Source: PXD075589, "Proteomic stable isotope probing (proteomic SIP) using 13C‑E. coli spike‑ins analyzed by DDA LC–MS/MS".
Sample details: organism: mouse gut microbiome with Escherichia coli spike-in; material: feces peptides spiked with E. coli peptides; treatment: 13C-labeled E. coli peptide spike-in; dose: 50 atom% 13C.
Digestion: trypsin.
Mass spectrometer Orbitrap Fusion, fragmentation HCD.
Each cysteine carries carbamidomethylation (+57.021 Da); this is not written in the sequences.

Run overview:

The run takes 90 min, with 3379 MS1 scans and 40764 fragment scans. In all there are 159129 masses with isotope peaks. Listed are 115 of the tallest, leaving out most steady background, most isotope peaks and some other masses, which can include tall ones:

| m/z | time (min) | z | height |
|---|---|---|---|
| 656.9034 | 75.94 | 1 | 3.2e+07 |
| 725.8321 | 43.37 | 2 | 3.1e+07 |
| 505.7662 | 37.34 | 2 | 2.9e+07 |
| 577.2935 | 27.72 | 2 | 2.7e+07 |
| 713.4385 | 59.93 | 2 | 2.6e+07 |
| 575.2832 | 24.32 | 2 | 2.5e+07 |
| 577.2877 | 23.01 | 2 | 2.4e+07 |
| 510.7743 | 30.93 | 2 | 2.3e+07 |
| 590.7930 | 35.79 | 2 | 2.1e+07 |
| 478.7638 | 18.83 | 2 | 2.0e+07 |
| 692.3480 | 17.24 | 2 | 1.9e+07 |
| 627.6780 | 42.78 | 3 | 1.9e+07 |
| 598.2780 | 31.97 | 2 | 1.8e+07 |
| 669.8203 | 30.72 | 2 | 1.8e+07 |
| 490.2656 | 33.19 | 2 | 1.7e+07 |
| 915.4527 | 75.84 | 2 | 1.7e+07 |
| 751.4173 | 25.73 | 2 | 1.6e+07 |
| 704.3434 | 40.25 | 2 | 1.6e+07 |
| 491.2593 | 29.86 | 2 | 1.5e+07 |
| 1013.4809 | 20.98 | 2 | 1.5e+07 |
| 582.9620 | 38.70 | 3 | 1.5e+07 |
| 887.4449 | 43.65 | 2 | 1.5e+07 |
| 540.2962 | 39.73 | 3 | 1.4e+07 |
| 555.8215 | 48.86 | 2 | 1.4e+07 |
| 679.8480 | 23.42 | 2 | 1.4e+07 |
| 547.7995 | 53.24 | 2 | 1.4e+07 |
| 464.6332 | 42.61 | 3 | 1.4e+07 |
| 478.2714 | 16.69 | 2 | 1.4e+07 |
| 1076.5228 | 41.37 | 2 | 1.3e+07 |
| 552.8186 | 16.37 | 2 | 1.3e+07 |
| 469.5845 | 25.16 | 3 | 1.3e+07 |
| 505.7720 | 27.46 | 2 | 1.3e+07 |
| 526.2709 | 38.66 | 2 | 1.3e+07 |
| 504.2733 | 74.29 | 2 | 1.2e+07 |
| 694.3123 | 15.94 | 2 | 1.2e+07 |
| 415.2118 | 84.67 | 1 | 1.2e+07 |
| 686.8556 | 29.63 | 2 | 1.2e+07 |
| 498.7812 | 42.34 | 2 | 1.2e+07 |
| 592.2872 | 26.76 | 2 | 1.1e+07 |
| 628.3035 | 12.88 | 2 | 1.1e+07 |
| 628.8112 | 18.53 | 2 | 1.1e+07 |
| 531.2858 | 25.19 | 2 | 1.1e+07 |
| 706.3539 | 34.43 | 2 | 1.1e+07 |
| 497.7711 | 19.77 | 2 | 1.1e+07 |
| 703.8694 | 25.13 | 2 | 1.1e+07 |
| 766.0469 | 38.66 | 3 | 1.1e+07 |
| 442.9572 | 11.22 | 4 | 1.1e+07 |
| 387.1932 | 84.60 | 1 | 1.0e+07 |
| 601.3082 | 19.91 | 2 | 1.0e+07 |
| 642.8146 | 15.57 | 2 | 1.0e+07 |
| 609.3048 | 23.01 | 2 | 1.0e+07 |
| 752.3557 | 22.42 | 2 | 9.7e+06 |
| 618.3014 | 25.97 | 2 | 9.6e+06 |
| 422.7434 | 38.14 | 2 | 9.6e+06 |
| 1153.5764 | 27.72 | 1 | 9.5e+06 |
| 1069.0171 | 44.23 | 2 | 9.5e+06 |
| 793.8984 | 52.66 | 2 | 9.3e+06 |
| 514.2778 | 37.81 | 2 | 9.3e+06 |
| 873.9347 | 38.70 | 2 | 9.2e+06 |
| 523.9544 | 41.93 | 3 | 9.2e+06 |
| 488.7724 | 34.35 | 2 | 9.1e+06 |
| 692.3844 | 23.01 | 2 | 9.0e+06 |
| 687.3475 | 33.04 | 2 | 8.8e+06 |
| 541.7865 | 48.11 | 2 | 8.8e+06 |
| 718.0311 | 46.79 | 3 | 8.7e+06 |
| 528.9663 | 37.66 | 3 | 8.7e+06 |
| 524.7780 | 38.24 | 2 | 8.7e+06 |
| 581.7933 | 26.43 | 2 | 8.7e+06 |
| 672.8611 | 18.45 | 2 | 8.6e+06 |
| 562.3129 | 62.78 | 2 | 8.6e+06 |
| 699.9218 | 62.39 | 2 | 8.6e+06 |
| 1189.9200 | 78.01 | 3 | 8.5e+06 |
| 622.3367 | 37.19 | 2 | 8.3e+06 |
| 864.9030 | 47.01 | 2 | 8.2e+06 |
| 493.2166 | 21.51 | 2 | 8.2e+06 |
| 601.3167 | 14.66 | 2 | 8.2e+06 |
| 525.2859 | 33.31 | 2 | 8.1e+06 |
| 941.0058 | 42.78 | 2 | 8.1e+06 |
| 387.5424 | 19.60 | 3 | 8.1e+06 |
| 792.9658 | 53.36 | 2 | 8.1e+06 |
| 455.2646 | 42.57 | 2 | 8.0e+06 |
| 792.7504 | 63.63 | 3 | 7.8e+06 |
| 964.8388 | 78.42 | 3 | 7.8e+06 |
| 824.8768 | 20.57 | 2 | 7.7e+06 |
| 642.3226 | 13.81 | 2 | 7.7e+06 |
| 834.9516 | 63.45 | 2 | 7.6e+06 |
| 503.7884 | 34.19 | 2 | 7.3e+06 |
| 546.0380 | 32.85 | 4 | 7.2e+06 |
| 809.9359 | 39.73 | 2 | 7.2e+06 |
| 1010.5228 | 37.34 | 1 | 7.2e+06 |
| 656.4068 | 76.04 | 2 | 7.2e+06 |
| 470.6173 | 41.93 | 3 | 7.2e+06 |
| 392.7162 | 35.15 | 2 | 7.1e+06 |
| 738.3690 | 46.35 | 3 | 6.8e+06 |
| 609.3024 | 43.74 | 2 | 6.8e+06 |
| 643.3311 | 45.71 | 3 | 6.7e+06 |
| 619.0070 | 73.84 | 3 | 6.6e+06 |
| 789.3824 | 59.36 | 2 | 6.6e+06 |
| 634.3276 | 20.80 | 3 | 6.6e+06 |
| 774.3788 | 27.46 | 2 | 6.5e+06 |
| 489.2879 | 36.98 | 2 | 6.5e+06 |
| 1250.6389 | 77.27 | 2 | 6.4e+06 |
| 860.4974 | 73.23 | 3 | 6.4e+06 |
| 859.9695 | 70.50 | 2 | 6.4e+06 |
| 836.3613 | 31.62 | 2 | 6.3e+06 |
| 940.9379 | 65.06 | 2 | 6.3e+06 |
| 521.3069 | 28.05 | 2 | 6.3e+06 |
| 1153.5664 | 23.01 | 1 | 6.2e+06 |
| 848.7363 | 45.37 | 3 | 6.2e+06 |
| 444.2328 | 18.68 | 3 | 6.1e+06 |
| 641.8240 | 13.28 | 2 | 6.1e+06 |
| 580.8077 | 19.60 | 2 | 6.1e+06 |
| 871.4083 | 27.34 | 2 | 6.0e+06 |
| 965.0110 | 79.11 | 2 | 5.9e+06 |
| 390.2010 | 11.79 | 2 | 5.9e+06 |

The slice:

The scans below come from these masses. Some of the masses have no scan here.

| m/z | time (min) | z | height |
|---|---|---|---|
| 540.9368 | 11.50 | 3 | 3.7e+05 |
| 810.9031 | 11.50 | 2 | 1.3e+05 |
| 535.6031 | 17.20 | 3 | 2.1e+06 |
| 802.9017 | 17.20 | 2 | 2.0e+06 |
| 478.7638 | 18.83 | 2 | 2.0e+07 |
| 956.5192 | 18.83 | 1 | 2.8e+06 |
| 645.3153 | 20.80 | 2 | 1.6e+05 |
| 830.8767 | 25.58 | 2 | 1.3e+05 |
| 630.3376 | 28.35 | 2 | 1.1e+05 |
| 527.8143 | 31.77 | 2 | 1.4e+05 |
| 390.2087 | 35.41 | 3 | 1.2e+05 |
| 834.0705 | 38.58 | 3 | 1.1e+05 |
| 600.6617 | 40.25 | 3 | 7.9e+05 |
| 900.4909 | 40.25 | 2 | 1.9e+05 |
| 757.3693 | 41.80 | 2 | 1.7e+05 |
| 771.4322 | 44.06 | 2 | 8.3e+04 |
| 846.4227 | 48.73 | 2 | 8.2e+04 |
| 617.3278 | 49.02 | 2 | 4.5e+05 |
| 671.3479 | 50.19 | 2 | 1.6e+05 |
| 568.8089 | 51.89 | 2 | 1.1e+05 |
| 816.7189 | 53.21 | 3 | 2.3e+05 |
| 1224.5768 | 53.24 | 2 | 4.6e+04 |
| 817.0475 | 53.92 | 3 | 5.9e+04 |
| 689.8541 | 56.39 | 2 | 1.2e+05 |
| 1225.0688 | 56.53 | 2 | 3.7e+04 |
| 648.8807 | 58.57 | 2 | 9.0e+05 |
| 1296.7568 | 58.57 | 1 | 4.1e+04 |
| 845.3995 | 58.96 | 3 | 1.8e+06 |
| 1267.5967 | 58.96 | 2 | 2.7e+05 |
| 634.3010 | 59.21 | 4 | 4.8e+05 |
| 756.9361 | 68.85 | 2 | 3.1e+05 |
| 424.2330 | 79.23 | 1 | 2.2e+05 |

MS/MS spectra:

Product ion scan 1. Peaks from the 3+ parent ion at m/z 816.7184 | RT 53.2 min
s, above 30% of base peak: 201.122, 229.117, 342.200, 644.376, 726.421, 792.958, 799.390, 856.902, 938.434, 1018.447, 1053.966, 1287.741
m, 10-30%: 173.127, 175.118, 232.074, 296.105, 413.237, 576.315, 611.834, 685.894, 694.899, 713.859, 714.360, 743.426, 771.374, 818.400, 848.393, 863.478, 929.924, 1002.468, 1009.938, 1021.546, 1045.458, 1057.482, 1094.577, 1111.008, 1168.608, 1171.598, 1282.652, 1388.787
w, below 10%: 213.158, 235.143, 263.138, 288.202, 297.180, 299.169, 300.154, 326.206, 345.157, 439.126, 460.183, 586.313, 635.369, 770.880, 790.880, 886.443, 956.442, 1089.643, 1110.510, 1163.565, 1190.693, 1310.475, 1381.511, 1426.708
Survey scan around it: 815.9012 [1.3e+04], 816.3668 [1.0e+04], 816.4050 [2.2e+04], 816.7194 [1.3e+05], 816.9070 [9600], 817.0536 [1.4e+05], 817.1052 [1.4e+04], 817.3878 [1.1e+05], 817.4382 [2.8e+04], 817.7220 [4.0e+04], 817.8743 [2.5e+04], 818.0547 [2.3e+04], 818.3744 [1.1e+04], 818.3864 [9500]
What it could be: {"DLIACYDGNGSNFGTHPQNVLR": "near certain"}
Interpreted peaks: 175.12 [y1]; 288.20 [y2]; 726.42 [y6]; 863.48 [y7]; 1021.55 [y9]; 1168.61 [y10]; 1282.65 [y11]; 1426.71 [y13]; 713.86 [y13++]; 770.88 [y14++]; 799.39 [y15++]; 856.90 [y16++]; 938.43 [y17++]; 1018.45 [y18++]; 1053.97 [y19++]; 1110.51 [y20++]; 229.12 [b2]; 342.20 [b3]; 413.24 [b4]; 790.88 [y15-NH3++]; 848.39 [y16-NH3++]; 929.92 [y17-NH3++]; 1009.94 [y18-NH3++]; 1045.46 [y19-NH3++]; 201.12 [a2]; 213.16 [int(VL)]; 232.07 [int(AC)]; 345.16 [int(IAC)]; 439.13 [int(CYD)]; 714.36 [y13++ iso1]; 1111.01 [y20++ iso1]

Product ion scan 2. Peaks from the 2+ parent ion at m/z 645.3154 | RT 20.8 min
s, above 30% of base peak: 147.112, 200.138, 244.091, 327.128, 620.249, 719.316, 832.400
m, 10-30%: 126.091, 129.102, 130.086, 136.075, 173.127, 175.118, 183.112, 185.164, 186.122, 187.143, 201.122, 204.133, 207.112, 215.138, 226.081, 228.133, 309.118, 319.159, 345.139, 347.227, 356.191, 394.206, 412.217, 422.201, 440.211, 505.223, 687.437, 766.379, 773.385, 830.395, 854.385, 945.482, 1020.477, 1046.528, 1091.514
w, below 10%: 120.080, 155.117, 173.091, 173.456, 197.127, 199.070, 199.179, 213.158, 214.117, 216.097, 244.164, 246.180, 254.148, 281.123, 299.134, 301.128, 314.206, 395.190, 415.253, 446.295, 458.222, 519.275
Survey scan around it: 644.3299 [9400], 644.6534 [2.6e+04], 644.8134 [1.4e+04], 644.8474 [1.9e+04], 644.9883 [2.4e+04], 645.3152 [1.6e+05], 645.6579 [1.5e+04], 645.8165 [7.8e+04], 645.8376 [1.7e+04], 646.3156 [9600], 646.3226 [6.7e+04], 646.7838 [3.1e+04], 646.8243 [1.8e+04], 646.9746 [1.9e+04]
What it could be: {"ENTIIVDGEGN[+0.9840]K": "near certain"}
Interpreted peaks: 147.11 [y1]; 319.16 [y3]; 505.22 [y5]; 620.25 [y6]; 719.32 [y7]; 832.40 [y8]; 945.48 [y9]; 1046.53 [y10]; 244.09 [b2]; 345.14 [b3]; 458.22 [b4]; 129.10 [y1-H2O]; 130.09 [y1-NH3]; 226.08 [b2-H2O]; 327.13 [b3-H2O]; 440.21 [b4-H2O]; 216.10 [a2]; 185.16 [int(IV-CO)]; 187.14 [int(TI-CO)]; 197.13 [int(TI-H2O)]; 213.16 [int(IV)]; 215.14 [int(TI)]

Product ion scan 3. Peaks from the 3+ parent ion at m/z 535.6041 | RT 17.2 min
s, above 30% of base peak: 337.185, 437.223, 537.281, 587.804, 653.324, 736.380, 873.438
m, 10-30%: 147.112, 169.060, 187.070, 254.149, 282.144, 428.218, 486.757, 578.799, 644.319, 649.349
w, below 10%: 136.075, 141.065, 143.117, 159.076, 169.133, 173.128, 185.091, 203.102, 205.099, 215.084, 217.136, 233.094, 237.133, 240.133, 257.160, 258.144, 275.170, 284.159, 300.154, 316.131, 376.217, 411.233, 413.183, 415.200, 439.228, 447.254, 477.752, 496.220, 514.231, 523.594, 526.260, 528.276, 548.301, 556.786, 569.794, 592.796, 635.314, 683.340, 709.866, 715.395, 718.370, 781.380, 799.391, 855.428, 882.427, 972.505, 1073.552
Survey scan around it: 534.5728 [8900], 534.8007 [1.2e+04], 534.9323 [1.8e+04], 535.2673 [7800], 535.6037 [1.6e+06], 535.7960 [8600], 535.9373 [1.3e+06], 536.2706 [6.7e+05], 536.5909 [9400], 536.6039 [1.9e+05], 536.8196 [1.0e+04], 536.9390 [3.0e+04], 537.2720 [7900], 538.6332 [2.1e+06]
What it could be: {"EGLMTTVHSTTATQK": "near certain"}
Interpreted peaks: 147.11 [y1]; 275.17 [y2]; 376.22 [y3]; 447.25 [y4]; 548.30 [y5]; 649.35 [y6]; 736.38 [y7]; 873.44 [y8]; 437.22 [y8++]; 972.51 [y9]; 486.76 [y9++]; 1073.55 [y10]; 537.28 [y10++]; 587.80 [y11++]; 653.32 [y12++]; 709.87 [y13++]; 187.07 [b2]; 300.15 [b3]; 257.16 [y2-H2O]; 258.14 [y2-NH3]; 718.37 [y7-H2O]; 855.43 [y8-H2O]; 428.22 [y8-H2O++]; 477.75 [y9-H2O++]; 528.28 [y10-H2O++]; 578.80 [y11-H2O++]; 644.32 [y12-H2O++]; 169.06 [b2-H2O]; 282.14 [b3-H2O]; 413.18 [b4-H2O]; 514.23 [b5-H2O]; 159.08 [a2]; 185.09 [int(TT-H2O)]; 203.10 [int(TT)]; 205.10 [int(MT-CO)]; 215.08 [int(MT-H2O)]; 233.09 [int(MT)]; 237.13 [int(VH)]; 439.23 [int(TTVH)]

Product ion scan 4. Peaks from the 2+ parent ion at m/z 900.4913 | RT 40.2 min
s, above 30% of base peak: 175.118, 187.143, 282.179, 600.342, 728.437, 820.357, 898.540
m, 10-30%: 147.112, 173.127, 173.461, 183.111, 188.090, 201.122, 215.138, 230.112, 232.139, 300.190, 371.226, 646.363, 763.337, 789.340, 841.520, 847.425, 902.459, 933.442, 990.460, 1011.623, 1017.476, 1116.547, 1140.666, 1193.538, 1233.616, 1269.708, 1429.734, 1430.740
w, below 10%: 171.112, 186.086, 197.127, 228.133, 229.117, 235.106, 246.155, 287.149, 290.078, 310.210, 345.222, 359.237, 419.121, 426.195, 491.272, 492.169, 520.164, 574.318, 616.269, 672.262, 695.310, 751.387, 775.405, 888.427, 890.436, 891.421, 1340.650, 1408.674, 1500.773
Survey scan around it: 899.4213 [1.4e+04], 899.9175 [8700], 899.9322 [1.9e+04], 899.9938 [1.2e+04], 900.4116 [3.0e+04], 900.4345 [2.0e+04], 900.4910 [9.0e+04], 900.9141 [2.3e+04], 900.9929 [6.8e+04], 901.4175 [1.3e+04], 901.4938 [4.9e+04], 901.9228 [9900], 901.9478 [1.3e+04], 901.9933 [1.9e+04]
What it could be: {"VTVACEELGIKPGTIGR": "near certain"}
Interpreted peaks: 175.12 [y1]; 232.14 [y2]; 345.22 [y3]; 600.34 [y6]; 728.44 [y7]; 841.52 [y8]; 898.54 [y9]; 1011.62 [y10]; 1140.67 [y11]; 1269.71 [y12]; 1429.73 [y13]; 1500.77 [y14]; 201.12 [b2]; 300.19 [b3]; 371.23 [b4]; 789.34 [b7]; 183.11 [b2-H2O]; 282.18 [b3-H2O]; 173.13 [a2]; 171.11 [int(VA)]; 187.14 [int(TI-CO)]; 197.13 [int(TI-H2O)]; 215.14 [int(TI)]; 290.08 [int(CE)]; 419.12 [int(CEE)]; 1430.74 [y13 iso1]

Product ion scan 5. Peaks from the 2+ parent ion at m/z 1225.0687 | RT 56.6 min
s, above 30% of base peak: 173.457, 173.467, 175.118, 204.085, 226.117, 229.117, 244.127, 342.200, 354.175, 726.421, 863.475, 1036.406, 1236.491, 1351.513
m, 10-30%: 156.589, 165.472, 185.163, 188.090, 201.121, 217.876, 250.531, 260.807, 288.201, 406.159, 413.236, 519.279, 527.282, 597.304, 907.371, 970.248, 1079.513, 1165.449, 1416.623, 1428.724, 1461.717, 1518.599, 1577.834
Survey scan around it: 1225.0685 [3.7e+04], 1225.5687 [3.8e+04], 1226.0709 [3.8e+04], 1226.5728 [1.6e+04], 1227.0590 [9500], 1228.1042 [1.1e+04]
Compared with scan 1, this peptide measures about 0.99 Da heavier. The peaks in common include scan 1's b2, b3, b4, y1, y2, y6 and y7.
What it could be: {"DLIACYDGN[+0.9840]GSNFGTHPQNVLR": "likely", "DLIACYDGNGSN[+0.9840]FGTHPQNVLR": "long shot", "DLIACYDGNGSNFGTHPQNVLR at M+1": "long shot"}
Either deamidation, or the instrument picked a heavier isotope.
Interpreted peaks under the best match: 175.12 [y1]; 288.20 [y2]; 726.42 [y6]; 863.48 [y7]; 229.12 [b2]; 342.20 [b3]; 413.24 [b4]; 201.12 [a2]

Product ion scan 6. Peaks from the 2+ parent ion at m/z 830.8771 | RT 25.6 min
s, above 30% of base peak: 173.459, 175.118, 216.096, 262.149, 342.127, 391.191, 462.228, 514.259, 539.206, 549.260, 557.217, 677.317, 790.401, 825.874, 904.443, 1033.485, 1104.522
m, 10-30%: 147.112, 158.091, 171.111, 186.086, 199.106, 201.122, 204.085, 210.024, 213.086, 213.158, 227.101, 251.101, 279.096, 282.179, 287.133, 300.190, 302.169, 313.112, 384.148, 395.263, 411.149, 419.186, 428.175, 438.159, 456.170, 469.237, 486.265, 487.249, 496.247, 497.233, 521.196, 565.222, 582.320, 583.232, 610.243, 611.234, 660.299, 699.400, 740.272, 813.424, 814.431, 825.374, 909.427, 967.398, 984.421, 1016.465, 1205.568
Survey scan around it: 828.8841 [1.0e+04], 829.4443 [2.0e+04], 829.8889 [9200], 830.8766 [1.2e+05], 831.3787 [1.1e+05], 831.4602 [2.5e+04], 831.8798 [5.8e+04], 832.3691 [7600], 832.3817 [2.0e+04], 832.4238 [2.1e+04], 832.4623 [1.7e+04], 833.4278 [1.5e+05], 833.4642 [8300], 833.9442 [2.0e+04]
What it could be: not identified

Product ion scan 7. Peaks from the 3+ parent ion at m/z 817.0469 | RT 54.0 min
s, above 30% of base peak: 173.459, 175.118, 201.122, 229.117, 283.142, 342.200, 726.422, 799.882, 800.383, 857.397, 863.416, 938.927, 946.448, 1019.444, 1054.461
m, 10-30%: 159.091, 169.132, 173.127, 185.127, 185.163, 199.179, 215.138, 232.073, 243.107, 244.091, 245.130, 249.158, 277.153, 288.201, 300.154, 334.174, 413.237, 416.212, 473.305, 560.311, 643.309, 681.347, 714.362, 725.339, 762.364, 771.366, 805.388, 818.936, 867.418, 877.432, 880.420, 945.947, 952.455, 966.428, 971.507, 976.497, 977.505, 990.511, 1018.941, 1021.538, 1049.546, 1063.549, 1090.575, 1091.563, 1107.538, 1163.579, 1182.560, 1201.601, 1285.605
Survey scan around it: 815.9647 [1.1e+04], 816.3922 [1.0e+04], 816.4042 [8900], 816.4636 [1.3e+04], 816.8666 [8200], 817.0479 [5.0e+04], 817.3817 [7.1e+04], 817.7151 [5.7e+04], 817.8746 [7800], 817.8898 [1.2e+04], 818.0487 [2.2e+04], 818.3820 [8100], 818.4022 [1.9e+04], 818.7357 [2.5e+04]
Compared with scan 1, the neutral mass is about 0.99 Da heavier. Recurring here: that scan's b2, b3, b4, y1, y2 and y6. Moved by the same mass, divided by the ion's charge: scan 1's y14++ to 771.37, y15++ to 799.88, y16++ to 857.40, y17++ to 938.93, y18++ to 1018.94.
What it could be: {"DLIACYDGN[+0.9840]GSNFGTHPQNVLR": "toss-up", "DLIACYDGNGSN[+0.9840]FGTHPQNVLR": "long shot"}
The doubt is over which residue is modified.
Interpreted peaks under the best match: 175.12 [y1]; 288.20 [y2]; 726.42 [y6]; 771.37 [y14++]; 799.88 [y15++]; 857.40 [y16++]; 938.93 [y17++]; 1018.94 [y18++]; 1054.46 [y19++]; 229.12 [b2]; 342.20 [b3]; 413.24 [b4]; 762.36 [y14-H2O++]; 201.12 [a2]; 800.38 [y15++ iso1]; 1019.44 [y18++ iso1]

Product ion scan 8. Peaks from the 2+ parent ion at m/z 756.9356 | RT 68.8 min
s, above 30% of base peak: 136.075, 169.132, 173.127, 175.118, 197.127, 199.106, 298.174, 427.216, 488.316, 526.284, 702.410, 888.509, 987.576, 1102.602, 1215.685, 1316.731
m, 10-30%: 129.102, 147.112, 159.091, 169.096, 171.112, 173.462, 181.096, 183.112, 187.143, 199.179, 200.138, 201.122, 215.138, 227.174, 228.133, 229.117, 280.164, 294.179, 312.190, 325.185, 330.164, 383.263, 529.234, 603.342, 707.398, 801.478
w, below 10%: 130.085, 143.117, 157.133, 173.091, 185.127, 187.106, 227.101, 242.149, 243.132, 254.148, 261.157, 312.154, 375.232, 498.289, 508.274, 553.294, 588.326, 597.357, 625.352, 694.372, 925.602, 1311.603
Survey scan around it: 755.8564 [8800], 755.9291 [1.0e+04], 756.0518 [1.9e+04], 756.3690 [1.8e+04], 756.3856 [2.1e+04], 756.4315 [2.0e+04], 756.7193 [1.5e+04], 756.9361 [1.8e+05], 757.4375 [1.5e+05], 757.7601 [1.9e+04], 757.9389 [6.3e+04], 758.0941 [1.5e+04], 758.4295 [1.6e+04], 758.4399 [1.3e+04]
What it could be: unknown

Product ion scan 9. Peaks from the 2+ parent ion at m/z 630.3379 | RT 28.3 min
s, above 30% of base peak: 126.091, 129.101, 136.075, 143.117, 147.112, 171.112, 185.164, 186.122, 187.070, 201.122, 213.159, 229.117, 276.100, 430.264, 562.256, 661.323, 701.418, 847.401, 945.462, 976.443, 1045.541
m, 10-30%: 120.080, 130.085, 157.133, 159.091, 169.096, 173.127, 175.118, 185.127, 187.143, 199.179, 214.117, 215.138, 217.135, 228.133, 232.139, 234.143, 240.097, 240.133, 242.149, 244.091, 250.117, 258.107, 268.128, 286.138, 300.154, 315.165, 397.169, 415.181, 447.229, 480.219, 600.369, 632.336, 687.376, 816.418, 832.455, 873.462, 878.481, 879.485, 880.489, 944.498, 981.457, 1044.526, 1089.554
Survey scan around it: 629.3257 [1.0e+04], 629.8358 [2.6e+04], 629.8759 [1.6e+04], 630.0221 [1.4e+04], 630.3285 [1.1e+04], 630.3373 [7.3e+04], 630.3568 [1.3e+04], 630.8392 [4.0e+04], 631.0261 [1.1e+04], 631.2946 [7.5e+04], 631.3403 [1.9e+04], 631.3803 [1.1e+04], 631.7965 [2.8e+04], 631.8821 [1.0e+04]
What it could be: {"AVEQMTGIPVSK": "near certain"}
Interpreted peaks: 147.11 [y1]; 234.14 [y2]; 430.26 [y4]; 600.37 [y6]; 701.42 [y7]; 832.46 [y8]; 1089.55 [y10]; 171.11 [b2]; 300.15 [b3]; 129.10 [y1-H2O]; 130.09 [y1-NH3]; 143.12 [a2]

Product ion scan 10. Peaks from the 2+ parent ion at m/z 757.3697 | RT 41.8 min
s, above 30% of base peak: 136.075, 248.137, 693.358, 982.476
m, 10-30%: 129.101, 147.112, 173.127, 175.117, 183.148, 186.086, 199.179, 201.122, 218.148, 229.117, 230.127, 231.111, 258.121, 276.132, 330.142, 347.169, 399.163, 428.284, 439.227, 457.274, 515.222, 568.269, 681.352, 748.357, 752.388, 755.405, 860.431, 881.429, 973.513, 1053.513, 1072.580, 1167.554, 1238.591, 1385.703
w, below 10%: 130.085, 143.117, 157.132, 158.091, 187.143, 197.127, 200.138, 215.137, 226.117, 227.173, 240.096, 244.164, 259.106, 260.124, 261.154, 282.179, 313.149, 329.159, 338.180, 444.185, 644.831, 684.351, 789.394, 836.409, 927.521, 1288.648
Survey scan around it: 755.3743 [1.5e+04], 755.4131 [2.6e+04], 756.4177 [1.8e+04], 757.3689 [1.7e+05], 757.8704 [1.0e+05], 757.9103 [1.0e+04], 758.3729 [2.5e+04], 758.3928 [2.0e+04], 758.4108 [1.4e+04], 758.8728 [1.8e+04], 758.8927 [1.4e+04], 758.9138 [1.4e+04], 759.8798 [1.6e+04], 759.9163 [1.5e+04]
What it could be: {"QFANATEAIETYR": "near certain"}
Interpreted peaks: 175.12 [y1]; 338.18 [y2]; 439.23 [y3]; 568.27 [y4]; 681.35 [y5]; 752.39 [y6]; 881.43 [y7]; 982.48 [y8]; 1053.51 [y9]; 1167.55 [y10]; 1238.59 [y11]; 276.13 [b2]; 347.17 [b3]; 158.09 [y1-NH3]; 258.12 [b2-H2O]; 259.11 [b2-NH3]; 329.16 [b3-H2O]; 330.14 [b3-NH3]; 444.19 [b4-NH3]; 515.22 [b5-NH3]; 248.14 [a2]; 748.36 [p-H2O++]; 186.09 [int(AN)]; 136.08 [immonium Y]

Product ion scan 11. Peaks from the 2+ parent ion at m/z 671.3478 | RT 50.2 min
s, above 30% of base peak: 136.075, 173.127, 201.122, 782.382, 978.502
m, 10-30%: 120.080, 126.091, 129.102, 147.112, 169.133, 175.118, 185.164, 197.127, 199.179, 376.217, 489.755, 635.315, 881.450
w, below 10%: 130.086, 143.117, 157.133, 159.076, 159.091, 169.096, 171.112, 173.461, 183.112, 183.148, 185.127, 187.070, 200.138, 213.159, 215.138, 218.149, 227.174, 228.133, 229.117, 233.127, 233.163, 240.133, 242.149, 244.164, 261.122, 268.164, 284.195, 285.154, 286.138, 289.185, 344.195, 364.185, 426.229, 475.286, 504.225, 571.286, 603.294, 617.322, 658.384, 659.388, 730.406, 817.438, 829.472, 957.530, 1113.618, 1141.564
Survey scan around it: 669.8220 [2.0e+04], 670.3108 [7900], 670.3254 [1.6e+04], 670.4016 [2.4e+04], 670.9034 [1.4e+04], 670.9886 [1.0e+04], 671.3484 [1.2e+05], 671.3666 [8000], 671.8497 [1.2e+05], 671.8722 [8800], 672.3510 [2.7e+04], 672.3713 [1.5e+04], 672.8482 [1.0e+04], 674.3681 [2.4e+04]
What it could be: {"SIYPVFCVSAAK": "near certain"}
Interpreted peaks: 147.11 [y1]; 218.15 [y2]; 289.19 [y3]; 376.22 [y4]; 475.29 [y5]; 635.32 [y6]; 782.38 [y7]; 881.45 [y8]; 978.50 [y9]; 489.76 [y9++]; 1141.56 [y10]; 571.29 [y10++]; 201.12 [b2]; 364.19 [b3]; 129.10 [y1-H2O]; 130.09 [y1-NH3]; 200.14 [y2-H2O]; 183.11 [b2-H2O]; 173.13 [a2]; 159.08 [int(SA)]; 169.13 [int(PV-CO)]; 197.13 [int(PV)]; 233.13 [int(YP-CO)]; 261.12 [int(YP)]; 344.20 [int(PVF)]; 504.23 [int(PVFC)]; 603.29 [int(PVFCV)]; 120.08 [immonium F]; 136.08 [immonium Y]

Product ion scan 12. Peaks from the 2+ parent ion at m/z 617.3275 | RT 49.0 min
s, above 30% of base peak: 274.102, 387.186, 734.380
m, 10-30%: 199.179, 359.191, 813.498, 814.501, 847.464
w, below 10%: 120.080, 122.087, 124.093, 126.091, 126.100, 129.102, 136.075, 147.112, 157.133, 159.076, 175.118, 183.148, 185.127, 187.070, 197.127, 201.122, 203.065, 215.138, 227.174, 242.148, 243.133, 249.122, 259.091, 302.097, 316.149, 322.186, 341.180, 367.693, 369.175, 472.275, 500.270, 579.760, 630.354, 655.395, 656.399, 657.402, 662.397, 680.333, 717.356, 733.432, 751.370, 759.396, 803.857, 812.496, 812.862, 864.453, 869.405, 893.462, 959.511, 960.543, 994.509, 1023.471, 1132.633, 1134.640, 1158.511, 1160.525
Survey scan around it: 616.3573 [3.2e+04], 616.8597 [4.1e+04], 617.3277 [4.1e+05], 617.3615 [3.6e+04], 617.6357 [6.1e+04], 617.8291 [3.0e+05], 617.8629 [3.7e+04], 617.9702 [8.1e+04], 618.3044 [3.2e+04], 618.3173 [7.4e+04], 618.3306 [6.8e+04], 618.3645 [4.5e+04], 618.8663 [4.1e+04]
What it could be: not identified

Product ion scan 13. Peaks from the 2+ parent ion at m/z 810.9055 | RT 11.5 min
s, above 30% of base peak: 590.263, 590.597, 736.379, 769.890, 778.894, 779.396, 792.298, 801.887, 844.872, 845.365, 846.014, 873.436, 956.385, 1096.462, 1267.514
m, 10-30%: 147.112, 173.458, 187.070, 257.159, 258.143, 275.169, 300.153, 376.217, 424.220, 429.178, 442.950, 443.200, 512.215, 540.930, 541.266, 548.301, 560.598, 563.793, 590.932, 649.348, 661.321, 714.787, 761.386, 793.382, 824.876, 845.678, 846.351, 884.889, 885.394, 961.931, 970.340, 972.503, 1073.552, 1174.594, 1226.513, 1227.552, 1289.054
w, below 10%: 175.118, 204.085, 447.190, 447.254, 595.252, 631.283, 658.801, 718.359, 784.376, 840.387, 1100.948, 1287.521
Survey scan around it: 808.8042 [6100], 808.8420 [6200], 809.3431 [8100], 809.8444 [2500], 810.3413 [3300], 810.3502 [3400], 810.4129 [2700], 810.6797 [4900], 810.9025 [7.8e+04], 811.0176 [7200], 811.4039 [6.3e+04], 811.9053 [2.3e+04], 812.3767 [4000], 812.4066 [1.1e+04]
Compared with scan 3, the neutral mass is about 16.01 Da heavier. The peaks in common include scan 3's y3, y4, y5, y6, y7, y8, y9 and y10. Moved by the same mass, divided by the ion's charge: scan 3's y12++ to 661.32.
What it could be: {"EGLM[+15.9949]TTVHSTTATQK": "very likely"}
Interpreted peaks: 147.11 [y1]; 275.17 [y2]; 376.22 [y3]; 447.25 [y4]; 548.30 [y5]; 649.35 [y6]; 736.38 [y7]; 873.44 [y8]; 972.50 [y9]; 1073.55 [y10]; 1174.59 [y11]; 661.32 [y12++]; 187.07 [b2]; 300.15 [b3]; 447.19 [b4]; 257.16 [y2-H2O]; 258.14 [y2-NH3]; 429.18 [b4-H2O]; 1227.55 [b12-H2O]; 778.89 [p-CH4SO++]; 801.89 [p-H2O++]; 779.40 [p-CH4SO++ iso1]

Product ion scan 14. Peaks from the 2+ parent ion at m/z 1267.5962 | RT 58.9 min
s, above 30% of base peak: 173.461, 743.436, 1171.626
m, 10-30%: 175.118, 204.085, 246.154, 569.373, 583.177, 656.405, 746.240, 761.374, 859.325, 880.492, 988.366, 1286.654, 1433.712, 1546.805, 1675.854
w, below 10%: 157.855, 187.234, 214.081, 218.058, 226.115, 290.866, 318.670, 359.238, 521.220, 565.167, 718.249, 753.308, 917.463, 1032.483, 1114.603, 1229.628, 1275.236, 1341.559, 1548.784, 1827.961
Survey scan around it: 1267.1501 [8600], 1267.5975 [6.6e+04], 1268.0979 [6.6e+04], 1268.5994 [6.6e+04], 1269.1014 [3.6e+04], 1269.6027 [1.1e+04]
What it could be: {"GCSYDYIEIFDGPHHSSPLIAR": "near certain"}
Interpreted peaks: 175.12 [y1]; 246.15 [y2]; 359.24 [y3]; 569.37 [y5]; 656.41 [y6]; 743.44 [y7]; 880.49 [y8]; 1114.60 [y10]; 1171.63 [y11]; 1286.65 [y12]; 1433.71 [y13]; 1546.81 [y14]; 1675.85 [y15]; 218.06 [b2]; 583.18 [b5]; 746.24 [b6]; 859.33 [b7]; 988.37 [b8]; 565.17 [b5-H2O]; 718.25 [a6]; 521.22 [int(DYIE)]

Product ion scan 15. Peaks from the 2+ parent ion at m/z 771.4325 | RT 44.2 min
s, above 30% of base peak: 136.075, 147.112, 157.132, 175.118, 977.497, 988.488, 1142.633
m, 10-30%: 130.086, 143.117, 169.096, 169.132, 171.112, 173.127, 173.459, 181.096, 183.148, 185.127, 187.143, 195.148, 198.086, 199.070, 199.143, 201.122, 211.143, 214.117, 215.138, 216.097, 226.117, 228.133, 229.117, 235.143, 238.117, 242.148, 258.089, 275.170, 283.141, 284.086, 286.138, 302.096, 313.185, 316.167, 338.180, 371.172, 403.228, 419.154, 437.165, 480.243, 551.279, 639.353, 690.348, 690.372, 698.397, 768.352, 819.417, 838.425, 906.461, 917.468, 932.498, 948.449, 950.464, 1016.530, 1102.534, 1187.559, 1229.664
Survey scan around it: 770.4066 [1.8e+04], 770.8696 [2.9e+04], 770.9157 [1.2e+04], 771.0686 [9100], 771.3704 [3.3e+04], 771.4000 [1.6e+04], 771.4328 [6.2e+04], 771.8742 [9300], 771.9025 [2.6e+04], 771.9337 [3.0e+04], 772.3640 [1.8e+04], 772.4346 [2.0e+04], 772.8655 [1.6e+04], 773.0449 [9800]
What it could be: {"AIQSPLLESSIQGAK": "near certain"}
Interpreted peaks: 147.11 [y1]; 275.17 [y3]; 403.23 [y4]; 690.37 [y7]; 819.42 [y8]; 932.50 [y9]; 1142.63 [y11]; 1229.66 [y12]; 185.13 [b2]; 313.19 [b3]; 130.09 [y1-NH3]; 201.12 [y2-NH3]; 480.24 [b5-NH3]; 157.13 [a2]

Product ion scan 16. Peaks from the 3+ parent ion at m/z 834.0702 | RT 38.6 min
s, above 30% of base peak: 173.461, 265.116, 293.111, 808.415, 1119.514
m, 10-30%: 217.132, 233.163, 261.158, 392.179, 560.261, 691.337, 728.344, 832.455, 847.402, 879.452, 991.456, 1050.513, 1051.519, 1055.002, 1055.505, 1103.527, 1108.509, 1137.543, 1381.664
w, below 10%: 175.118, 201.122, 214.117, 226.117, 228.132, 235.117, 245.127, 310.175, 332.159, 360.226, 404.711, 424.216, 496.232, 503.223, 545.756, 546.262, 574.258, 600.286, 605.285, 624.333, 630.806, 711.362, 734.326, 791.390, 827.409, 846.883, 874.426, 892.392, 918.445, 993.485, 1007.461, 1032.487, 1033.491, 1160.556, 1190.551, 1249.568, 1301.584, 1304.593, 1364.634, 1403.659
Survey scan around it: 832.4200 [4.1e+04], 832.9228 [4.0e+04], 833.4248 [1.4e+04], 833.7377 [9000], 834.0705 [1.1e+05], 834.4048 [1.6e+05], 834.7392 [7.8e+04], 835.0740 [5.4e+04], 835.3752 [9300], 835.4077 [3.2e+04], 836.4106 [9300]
What it could be: {"YEVPHEHVQPFSGNAPSSLNYK": "near certain"}
Interpreted peaks: 310.18 [y2]; 424.22 [y3]; 624.33 [y5]; 711.36 [y6]; 808.42 [y7]; 404.71 [y7++]; 879.45 [y8]; 993.49 [y9]; 1050.51 [y10]; 1137.54 [y11]; 1381.66 [y13]; 691.34 [y13++]; 1055.00 [y19++]; 293.11 [b2]; 392.18 [b3]; 892.39 [b7]; 991.46 [b8]; 496.23 [b8++]; 1119.51 [b9]; 560.26 [b9++]; 846.88 [b15++]; 791.39 [y7-NH3]; 1033.49 [y10-NH3]; 1364.63 [y13-NH3]; 265.12 [a2]; 201.12 [int(SL)]; 217.13 [int(PF-CO)]; 226.12 [int(QP)]; 228.13 [int(VQ)]; 235.12 [int(PH)]; 245.13 [int(PF)]; 332.16 [int(PFS)]; 503.22 [int(PFSGN)]; 574.26 [int(PFSGNA)]; 600.29 [int(PHEHV)]; 728.34 [int(PHEHVQ)]; 1051.52 [y10 iso1]; 1055.51 [y19++ iso1]

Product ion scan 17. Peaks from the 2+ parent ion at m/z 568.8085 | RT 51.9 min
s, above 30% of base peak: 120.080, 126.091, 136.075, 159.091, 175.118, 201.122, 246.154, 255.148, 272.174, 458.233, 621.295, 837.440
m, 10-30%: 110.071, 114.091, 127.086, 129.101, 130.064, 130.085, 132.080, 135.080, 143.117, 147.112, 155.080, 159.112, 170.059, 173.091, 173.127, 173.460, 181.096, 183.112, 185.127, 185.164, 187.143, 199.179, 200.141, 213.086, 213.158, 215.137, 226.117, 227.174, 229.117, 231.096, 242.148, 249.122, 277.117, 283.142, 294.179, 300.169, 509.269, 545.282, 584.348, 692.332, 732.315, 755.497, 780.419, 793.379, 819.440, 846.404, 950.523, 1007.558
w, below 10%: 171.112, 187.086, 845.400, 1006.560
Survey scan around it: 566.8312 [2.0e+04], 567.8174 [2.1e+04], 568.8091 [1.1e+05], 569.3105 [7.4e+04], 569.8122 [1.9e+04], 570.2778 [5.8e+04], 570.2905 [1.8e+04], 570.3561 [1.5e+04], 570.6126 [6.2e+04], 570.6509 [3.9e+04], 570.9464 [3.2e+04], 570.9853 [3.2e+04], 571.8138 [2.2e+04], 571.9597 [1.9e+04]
What it could be: {"WLGGTLTNFK": "near certain"}
Interpreted peaks: 147.11 [y1]; 294.18 [y2]; 509.27 [y4]; 780.42 [y7]; 837.44 [y8]; 950.52 [y9]; 300.17 [b2]; 129.10 [y1-H2O]; 130.09 [y1-NH3]; 272.17 [a2]; 120.08 [immonium F]; 159.09 [immonium W]

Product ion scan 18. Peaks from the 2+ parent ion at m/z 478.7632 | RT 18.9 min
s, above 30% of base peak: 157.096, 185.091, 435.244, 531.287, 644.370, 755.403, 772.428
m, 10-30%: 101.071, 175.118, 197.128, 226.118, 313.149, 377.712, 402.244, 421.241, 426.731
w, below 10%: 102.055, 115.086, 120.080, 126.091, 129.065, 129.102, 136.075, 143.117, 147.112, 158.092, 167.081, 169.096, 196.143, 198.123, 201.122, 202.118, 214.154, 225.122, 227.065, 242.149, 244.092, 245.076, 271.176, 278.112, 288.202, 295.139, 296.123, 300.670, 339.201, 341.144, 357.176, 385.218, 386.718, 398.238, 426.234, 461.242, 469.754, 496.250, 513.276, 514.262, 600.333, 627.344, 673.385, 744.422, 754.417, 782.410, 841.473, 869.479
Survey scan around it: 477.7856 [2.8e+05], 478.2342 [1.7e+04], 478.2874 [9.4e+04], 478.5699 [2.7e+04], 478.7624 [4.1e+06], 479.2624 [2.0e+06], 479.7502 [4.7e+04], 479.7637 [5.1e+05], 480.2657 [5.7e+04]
What it could be: {"SPQLENLR": "near certain"}
Interpreted peaks: 175.12 [y1]; 288.20 [y2]; 402.24 [y3]; 531.29 [y4]; 644.37 [y5]; 772.43 [y6]; 386.72 [y6++]; 869.48 [y7]; 435.24 [y7++]; 185.09 [b2]; 313.15 [b3]; 426.23 [b4]; 158.09 [y1-NH3]; 271.18 [y2-NH3]; 385.22 [y3-NH3]; 513.28 [y4-H2O]; 514.26 [y4-NH3]; 627.34 [y5-NH3]; 754.42 [y6-H2O]; 755.40 [y6-NH3]; 377.71 [y6-H2O++]; 426.73 [y7-NH3++]; 167.08 [b2-H2O]; 295.14 [b3-H2O]; 296.12 [b3-NH3]; 157.10 [a2]; 398.24 [a4]; 469.75 [p-H2O++]; 198.12 [int(PQ-CO)]; 214.15 [int(QL-CO)]; 226.12 [int(PQ)]; 242.15 [int(QL)]; 244.09 [int(EN)]; 339.20 [int(PQL)]; 357.18 [int(LEN)]; 101.07 [immonium Q]; 102.06 [immonium E]

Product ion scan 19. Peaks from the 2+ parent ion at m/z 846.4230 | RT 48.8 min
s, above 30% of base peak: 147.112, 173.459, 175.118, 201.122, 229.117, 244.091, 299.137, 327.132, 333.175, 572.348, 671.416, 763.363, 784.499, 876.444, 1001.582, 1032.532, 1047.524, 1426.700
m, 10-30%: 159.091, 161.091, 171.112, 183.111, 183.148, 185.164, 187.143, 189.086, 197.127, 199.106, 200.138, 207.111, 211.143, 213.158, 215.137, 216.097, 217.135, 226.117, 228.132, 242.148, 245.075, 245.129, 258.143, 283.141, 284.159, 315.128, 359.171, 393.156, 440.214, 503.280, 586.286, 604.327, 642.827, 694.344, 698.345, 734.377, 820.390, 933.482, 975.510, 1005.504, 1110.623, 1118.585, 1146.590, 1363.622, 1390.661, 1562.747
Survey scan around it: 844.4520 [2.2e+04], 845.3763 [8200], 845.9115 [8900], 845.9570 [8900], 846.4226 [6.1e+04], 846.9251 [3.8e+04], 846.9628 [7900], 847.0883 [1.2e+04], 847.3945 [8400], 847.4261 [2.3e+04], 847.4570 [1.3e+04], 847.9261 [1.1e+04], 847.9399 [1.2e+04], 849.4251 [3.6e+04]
What it could be: {"TSIDEVNDTLTGLGEK": "near certain"}
Interpreted peaks: 147.11 [y1]; 333.18 [y3]; 503.28 [y5]; 604.33 [y6]; 933.48 [y9]; 1047.52 [y10]; 1146.59 [y11]; 1390.66 [y13]; 189.09 [b2]; 258.14 [y2-H2O]; 284.16 [b3-H2O]; 161.09 [a2]

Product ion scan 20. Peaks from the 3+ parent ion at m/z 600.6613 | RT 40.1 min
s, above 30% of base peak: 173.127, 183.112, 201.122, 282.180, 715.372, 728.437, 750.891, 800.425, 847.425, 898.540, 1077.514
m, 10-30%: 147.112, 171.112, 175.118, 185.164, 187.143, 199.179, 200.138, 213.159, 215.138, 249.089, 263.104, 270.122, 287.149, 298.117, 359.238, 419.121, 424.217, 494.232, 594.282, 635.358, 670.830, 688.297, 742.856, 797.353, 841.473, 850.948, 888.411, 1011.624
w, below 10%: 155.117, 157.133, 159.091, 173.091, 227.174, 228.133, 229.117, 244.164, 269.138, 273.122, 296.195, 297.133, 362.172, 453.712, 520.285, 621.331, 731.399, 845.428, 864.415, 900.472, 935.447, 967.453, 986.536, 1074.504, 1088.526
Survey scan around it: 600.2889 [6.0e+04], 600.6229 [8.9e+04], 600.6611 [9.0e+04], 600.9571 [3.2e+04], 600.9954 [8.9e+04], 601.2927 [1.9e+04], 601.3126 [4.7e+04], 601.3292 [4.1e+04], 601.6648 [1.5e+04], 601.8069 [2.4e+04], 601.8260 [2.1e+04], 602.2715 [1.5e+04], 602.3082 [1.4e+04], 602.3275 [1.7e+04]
Same neutral mass as scan 4, at another charge and at about the same time. Shared peaks include scan 4's b2, y1, y7, y9 and y10.
What it could be: {"VTVACEELGIKPGTIGR": "near certain"}
Interpreted peaks: 175.12 [y1]; 728.44 [y7]; 898.54 [y9]; 1011.62 [y10]; 635.36 [y12++]; 715.37 [y13++]; 750.89 [y14++]; 800.43 [y15++]; 850.95 [y16++]; 201.12 [b2]; 183.11 [b2-H2O]; 282.18 [b3-H2O]; 173.13 [a2]; 171.11 [int(VA)]; 187.14 [int(TI-CO)]; 215.14 [int(TI)]; 419.12 [int(CEE)]

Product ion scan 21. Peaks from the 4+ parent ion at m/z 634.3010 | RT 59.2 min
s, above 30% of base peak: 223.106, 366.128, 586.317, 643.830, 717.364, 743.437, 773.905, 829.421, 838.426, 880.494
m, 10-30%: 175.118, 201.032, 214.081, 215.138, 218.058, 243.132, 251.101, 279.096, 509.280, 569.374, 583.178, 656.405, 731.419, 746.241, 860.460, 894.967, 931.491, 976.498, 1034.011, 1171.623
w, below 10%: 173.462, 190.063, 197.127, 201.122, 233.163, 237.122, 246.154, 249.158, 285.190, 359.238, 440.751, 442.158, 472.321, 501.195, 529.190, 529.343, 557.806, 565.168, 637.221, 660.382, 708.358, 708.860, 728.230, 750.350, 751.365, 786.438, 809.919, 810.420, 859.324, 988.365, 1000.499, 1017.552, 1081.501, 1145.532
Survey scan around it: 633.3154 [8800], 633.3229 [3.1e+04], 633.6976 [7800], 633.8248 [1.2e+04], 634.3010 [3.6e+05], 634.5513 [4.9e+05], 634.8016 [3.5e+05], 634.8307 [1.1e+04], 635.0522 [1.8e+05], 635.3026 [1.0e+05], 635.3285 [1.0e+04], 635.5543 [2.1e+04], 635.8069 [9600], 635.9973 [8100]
The same neutral mass as scan 14, in a different charge state and at about the same time. Recurring here: scan 14's y1, y2, y3, y5, y6, y7, y8 and y11.
What it could be: {"GCSYDYIEIFDGPHHSSPLIAR": "near certain"}
Interpreted peaks: 175.12 [y1]; 246.15 [y2]; 359.24 [y3]; 472.32 [y4]; 569.37 [y5]; 285.19 [y5++]; 656.41 [y6]; 743.44 [y7]; 880.49 [y8]; 440.75 [y8++]; 1017.55 [y9]; 509.28 [y9++]; 557.81 [y10++]; 1171.62 [y11]; 586.32 [y11++]; 643.83 [y12++]; 717.36 [y13++]; 773.91 [y14++]; 838.43 [y15++]; 894.97 [y16++]; 976.50 [y17++]; 1034.01 [y18++]; 218.06 [b2]; 583.18 [b5]; 746.24 [b6]; 859.32 [b7]; 988.37 [b8]; 708.36 [y13-H2O++]; 829.42 [y15-H2O++]; 565.17 [b5-H2O]; 728.23 [b6-H2O]; 190.06 [a2]; 215.14 [int(IE-CO)]; 223.11 [int(SY-CO)]; 243.13 [int(IE)]; 251.10 [int(SY)]; 279.10 [int(YD)]; 366.13 [int(SYD)]; 442.16 [int(YDY)]; 529.19 [int(SYDY)]; 708.86 [y13-H2O++ iso1]

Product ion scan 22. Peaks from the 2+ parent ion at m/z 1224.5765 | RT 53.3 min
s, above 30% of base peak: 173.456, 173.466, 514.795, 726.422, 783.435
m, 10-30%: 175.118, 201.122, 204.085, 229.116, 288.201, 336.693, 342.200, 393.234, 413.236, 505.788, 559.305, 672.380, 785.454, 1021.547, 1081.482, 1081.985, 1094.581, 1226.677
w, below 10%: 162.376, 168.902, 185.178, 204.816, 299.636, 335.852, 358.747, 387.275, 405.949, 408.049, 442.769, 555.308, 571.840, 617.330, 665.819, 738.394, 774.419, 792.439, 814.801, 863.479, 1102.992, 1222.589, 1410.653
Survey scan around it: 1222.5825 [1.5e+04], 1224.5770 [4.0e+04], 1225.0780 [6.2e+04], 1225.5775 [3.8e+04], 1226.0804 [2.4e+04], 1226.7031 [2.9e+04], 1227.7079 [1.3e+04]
Same neutral mass as scan 1, in a different charge state and at about the same time. Recurring here: scan 1's b2, b3, b4, y1, y2, y6, y7 and y9.
What it could be: {"DLIACYDGNGSNFGTHPQNVLR": "very likely"}
Interpreted peaks: 175.12 [y1]; 288.20 [y2]; 726.42 [y6]; 863.48 [y7]; 1021.55 [y9]; 229.12 [b2]; 342.20 [b3]; 413.24 [b4]; 201.12 [a2]

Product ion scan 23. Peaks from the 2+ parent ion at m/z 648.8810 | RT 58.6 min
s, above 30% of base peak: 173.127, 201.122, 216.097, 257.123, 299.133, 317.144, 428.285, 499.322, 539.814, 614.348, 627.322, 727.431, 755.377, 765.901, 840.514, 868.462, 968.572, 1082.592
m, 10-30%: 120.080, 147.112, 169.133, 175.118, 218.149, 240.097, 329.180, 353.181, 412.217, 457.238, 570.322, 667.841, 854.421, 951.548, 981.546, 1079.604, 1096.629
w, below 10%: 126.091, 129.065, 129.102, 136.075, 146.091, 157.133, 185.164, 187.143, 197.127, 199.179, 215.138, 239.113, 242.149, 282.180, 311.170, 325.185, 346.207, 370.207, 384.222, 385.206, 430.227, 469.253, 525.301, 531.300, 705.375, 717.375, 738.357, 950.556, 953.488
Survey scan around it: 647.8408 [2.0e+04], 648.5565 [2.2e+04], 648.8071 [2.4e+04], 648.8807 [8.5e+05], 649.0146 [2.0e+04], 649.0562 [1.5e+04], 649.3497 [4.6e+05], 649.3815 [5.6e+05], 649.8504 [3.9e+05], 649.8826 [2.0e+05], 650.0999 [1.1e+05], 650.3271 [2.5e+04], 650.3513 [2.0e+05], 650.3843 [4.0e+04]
What it could be: {"SIQQLLDAPLAK": "near certain"}
Interpreted peaks: 147.11 [y1]; 218.15 [y2]; 428.29 [y4]; 499.32 [y5]; 614.35 [y6]; 727.43 [y7]; 840.51 [y8]; 968.57 [y9]; 1096.63 [y10]; 201.12 [b2]; 329.18 [b3]; 457.24 [b4]; 570.32 [b5]; 1079.60 [b10]; 129.10 [y1-H2O]; 950.56 [y9-H2O]; 951.55 [y9-NH3]; 539.81 [y10-H2O++]; 311.17 [b3-H2O]; 173.13 [a2]; 242.15 [int(IQ)]; 257.12 [int(QQ)]; 282.18 [int(APL)]; 370.21 [int(IQQ)]
Probably co-isolated: TNTILQSAFFR, charge 2, m/z 649.35; its peaks: 175.12 [y1]; 216.10 [b2]; 317.14 [b3]; 430.23 [b4]; 469.25 [y3]; 627.32 [y5]; 755.38 [y6]; 868.46 [y7]; 981.55 [y8]; 1082.59 [y9]

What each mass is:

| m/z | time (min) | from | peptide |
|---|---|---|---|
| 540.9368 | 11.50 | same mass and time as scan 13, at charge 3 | EGLM[+15.9949]TTVHSTTATQK |
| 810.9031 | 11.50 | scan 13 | EGLM[+15.9949]TTVHSTTATQK |
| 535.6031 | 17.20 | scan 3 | EGLMTTVHSTTATQK |
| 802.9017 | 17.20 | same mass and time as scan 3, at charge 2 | EGLMTTVHSTTATQK |
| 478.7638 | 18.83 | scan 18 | SPQLENLR |
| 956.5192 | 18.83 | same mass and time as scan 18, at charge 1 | SPQLENLR |
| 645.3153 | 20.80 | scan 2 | ENTIIVDGEGN[+0.9840]K |
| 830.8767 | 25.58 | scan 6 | unlabelled |
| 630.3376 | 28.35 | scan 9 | AVEQMTGIPVSK |
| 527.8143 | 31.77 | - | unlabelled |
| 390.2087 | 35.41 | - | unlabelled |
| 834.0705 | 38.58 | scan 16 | YEVPHEHVQPFSGNAPSSLNYK |
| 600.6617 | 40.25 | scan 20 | VTVACEELGIKPGTIGR |
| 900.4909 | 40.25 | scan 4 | VTVACEELGIKPGTIGR |
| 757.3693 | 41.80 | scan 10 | QFANATEAIETYR |
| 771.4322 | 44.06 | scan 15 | AIQSPLLESSIQGAK |
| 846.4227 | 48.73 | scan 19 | TSIDEVNDTLTGLGEK |
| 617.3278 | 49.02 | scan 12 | unlabelled |
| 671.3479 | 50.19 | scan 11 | SIYPVFCVSAAK |
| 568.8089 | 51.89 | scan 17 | WLGGTLTNFK |
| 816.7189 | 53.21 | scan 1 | DLIACYDGNGSNFGTHPQNVLR |
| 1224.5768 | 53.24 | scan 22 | DLIACYDGNGSNFGTHPQNVLR |
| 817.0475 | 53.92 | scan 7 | DLIACYDGN[+0.9840]GSNFGTHPQNVLR (site uncertain) |
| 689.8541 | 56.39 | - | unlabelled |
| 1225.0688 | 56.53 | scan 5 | DLIACYDGN[+0.9840]GSNFGTHPQNVLR (uncertain) |
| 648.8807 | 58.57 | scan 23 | SIQQLLDAPLAK |
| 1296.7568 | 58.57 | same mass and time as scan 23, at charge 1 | SIQQLLDAPLAK |
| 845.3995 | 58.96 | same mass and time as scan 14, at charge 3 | GCSYDYIEIFDGPHHSSPLIAR |
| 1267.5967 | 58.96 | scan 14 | GCSYDYIEIFDGPHHSSPLIAR |
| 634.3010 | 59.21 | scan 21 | GCSYDYIEIFDGPHHSSPLIAR |
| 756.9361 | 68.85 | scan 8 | unlabelled |
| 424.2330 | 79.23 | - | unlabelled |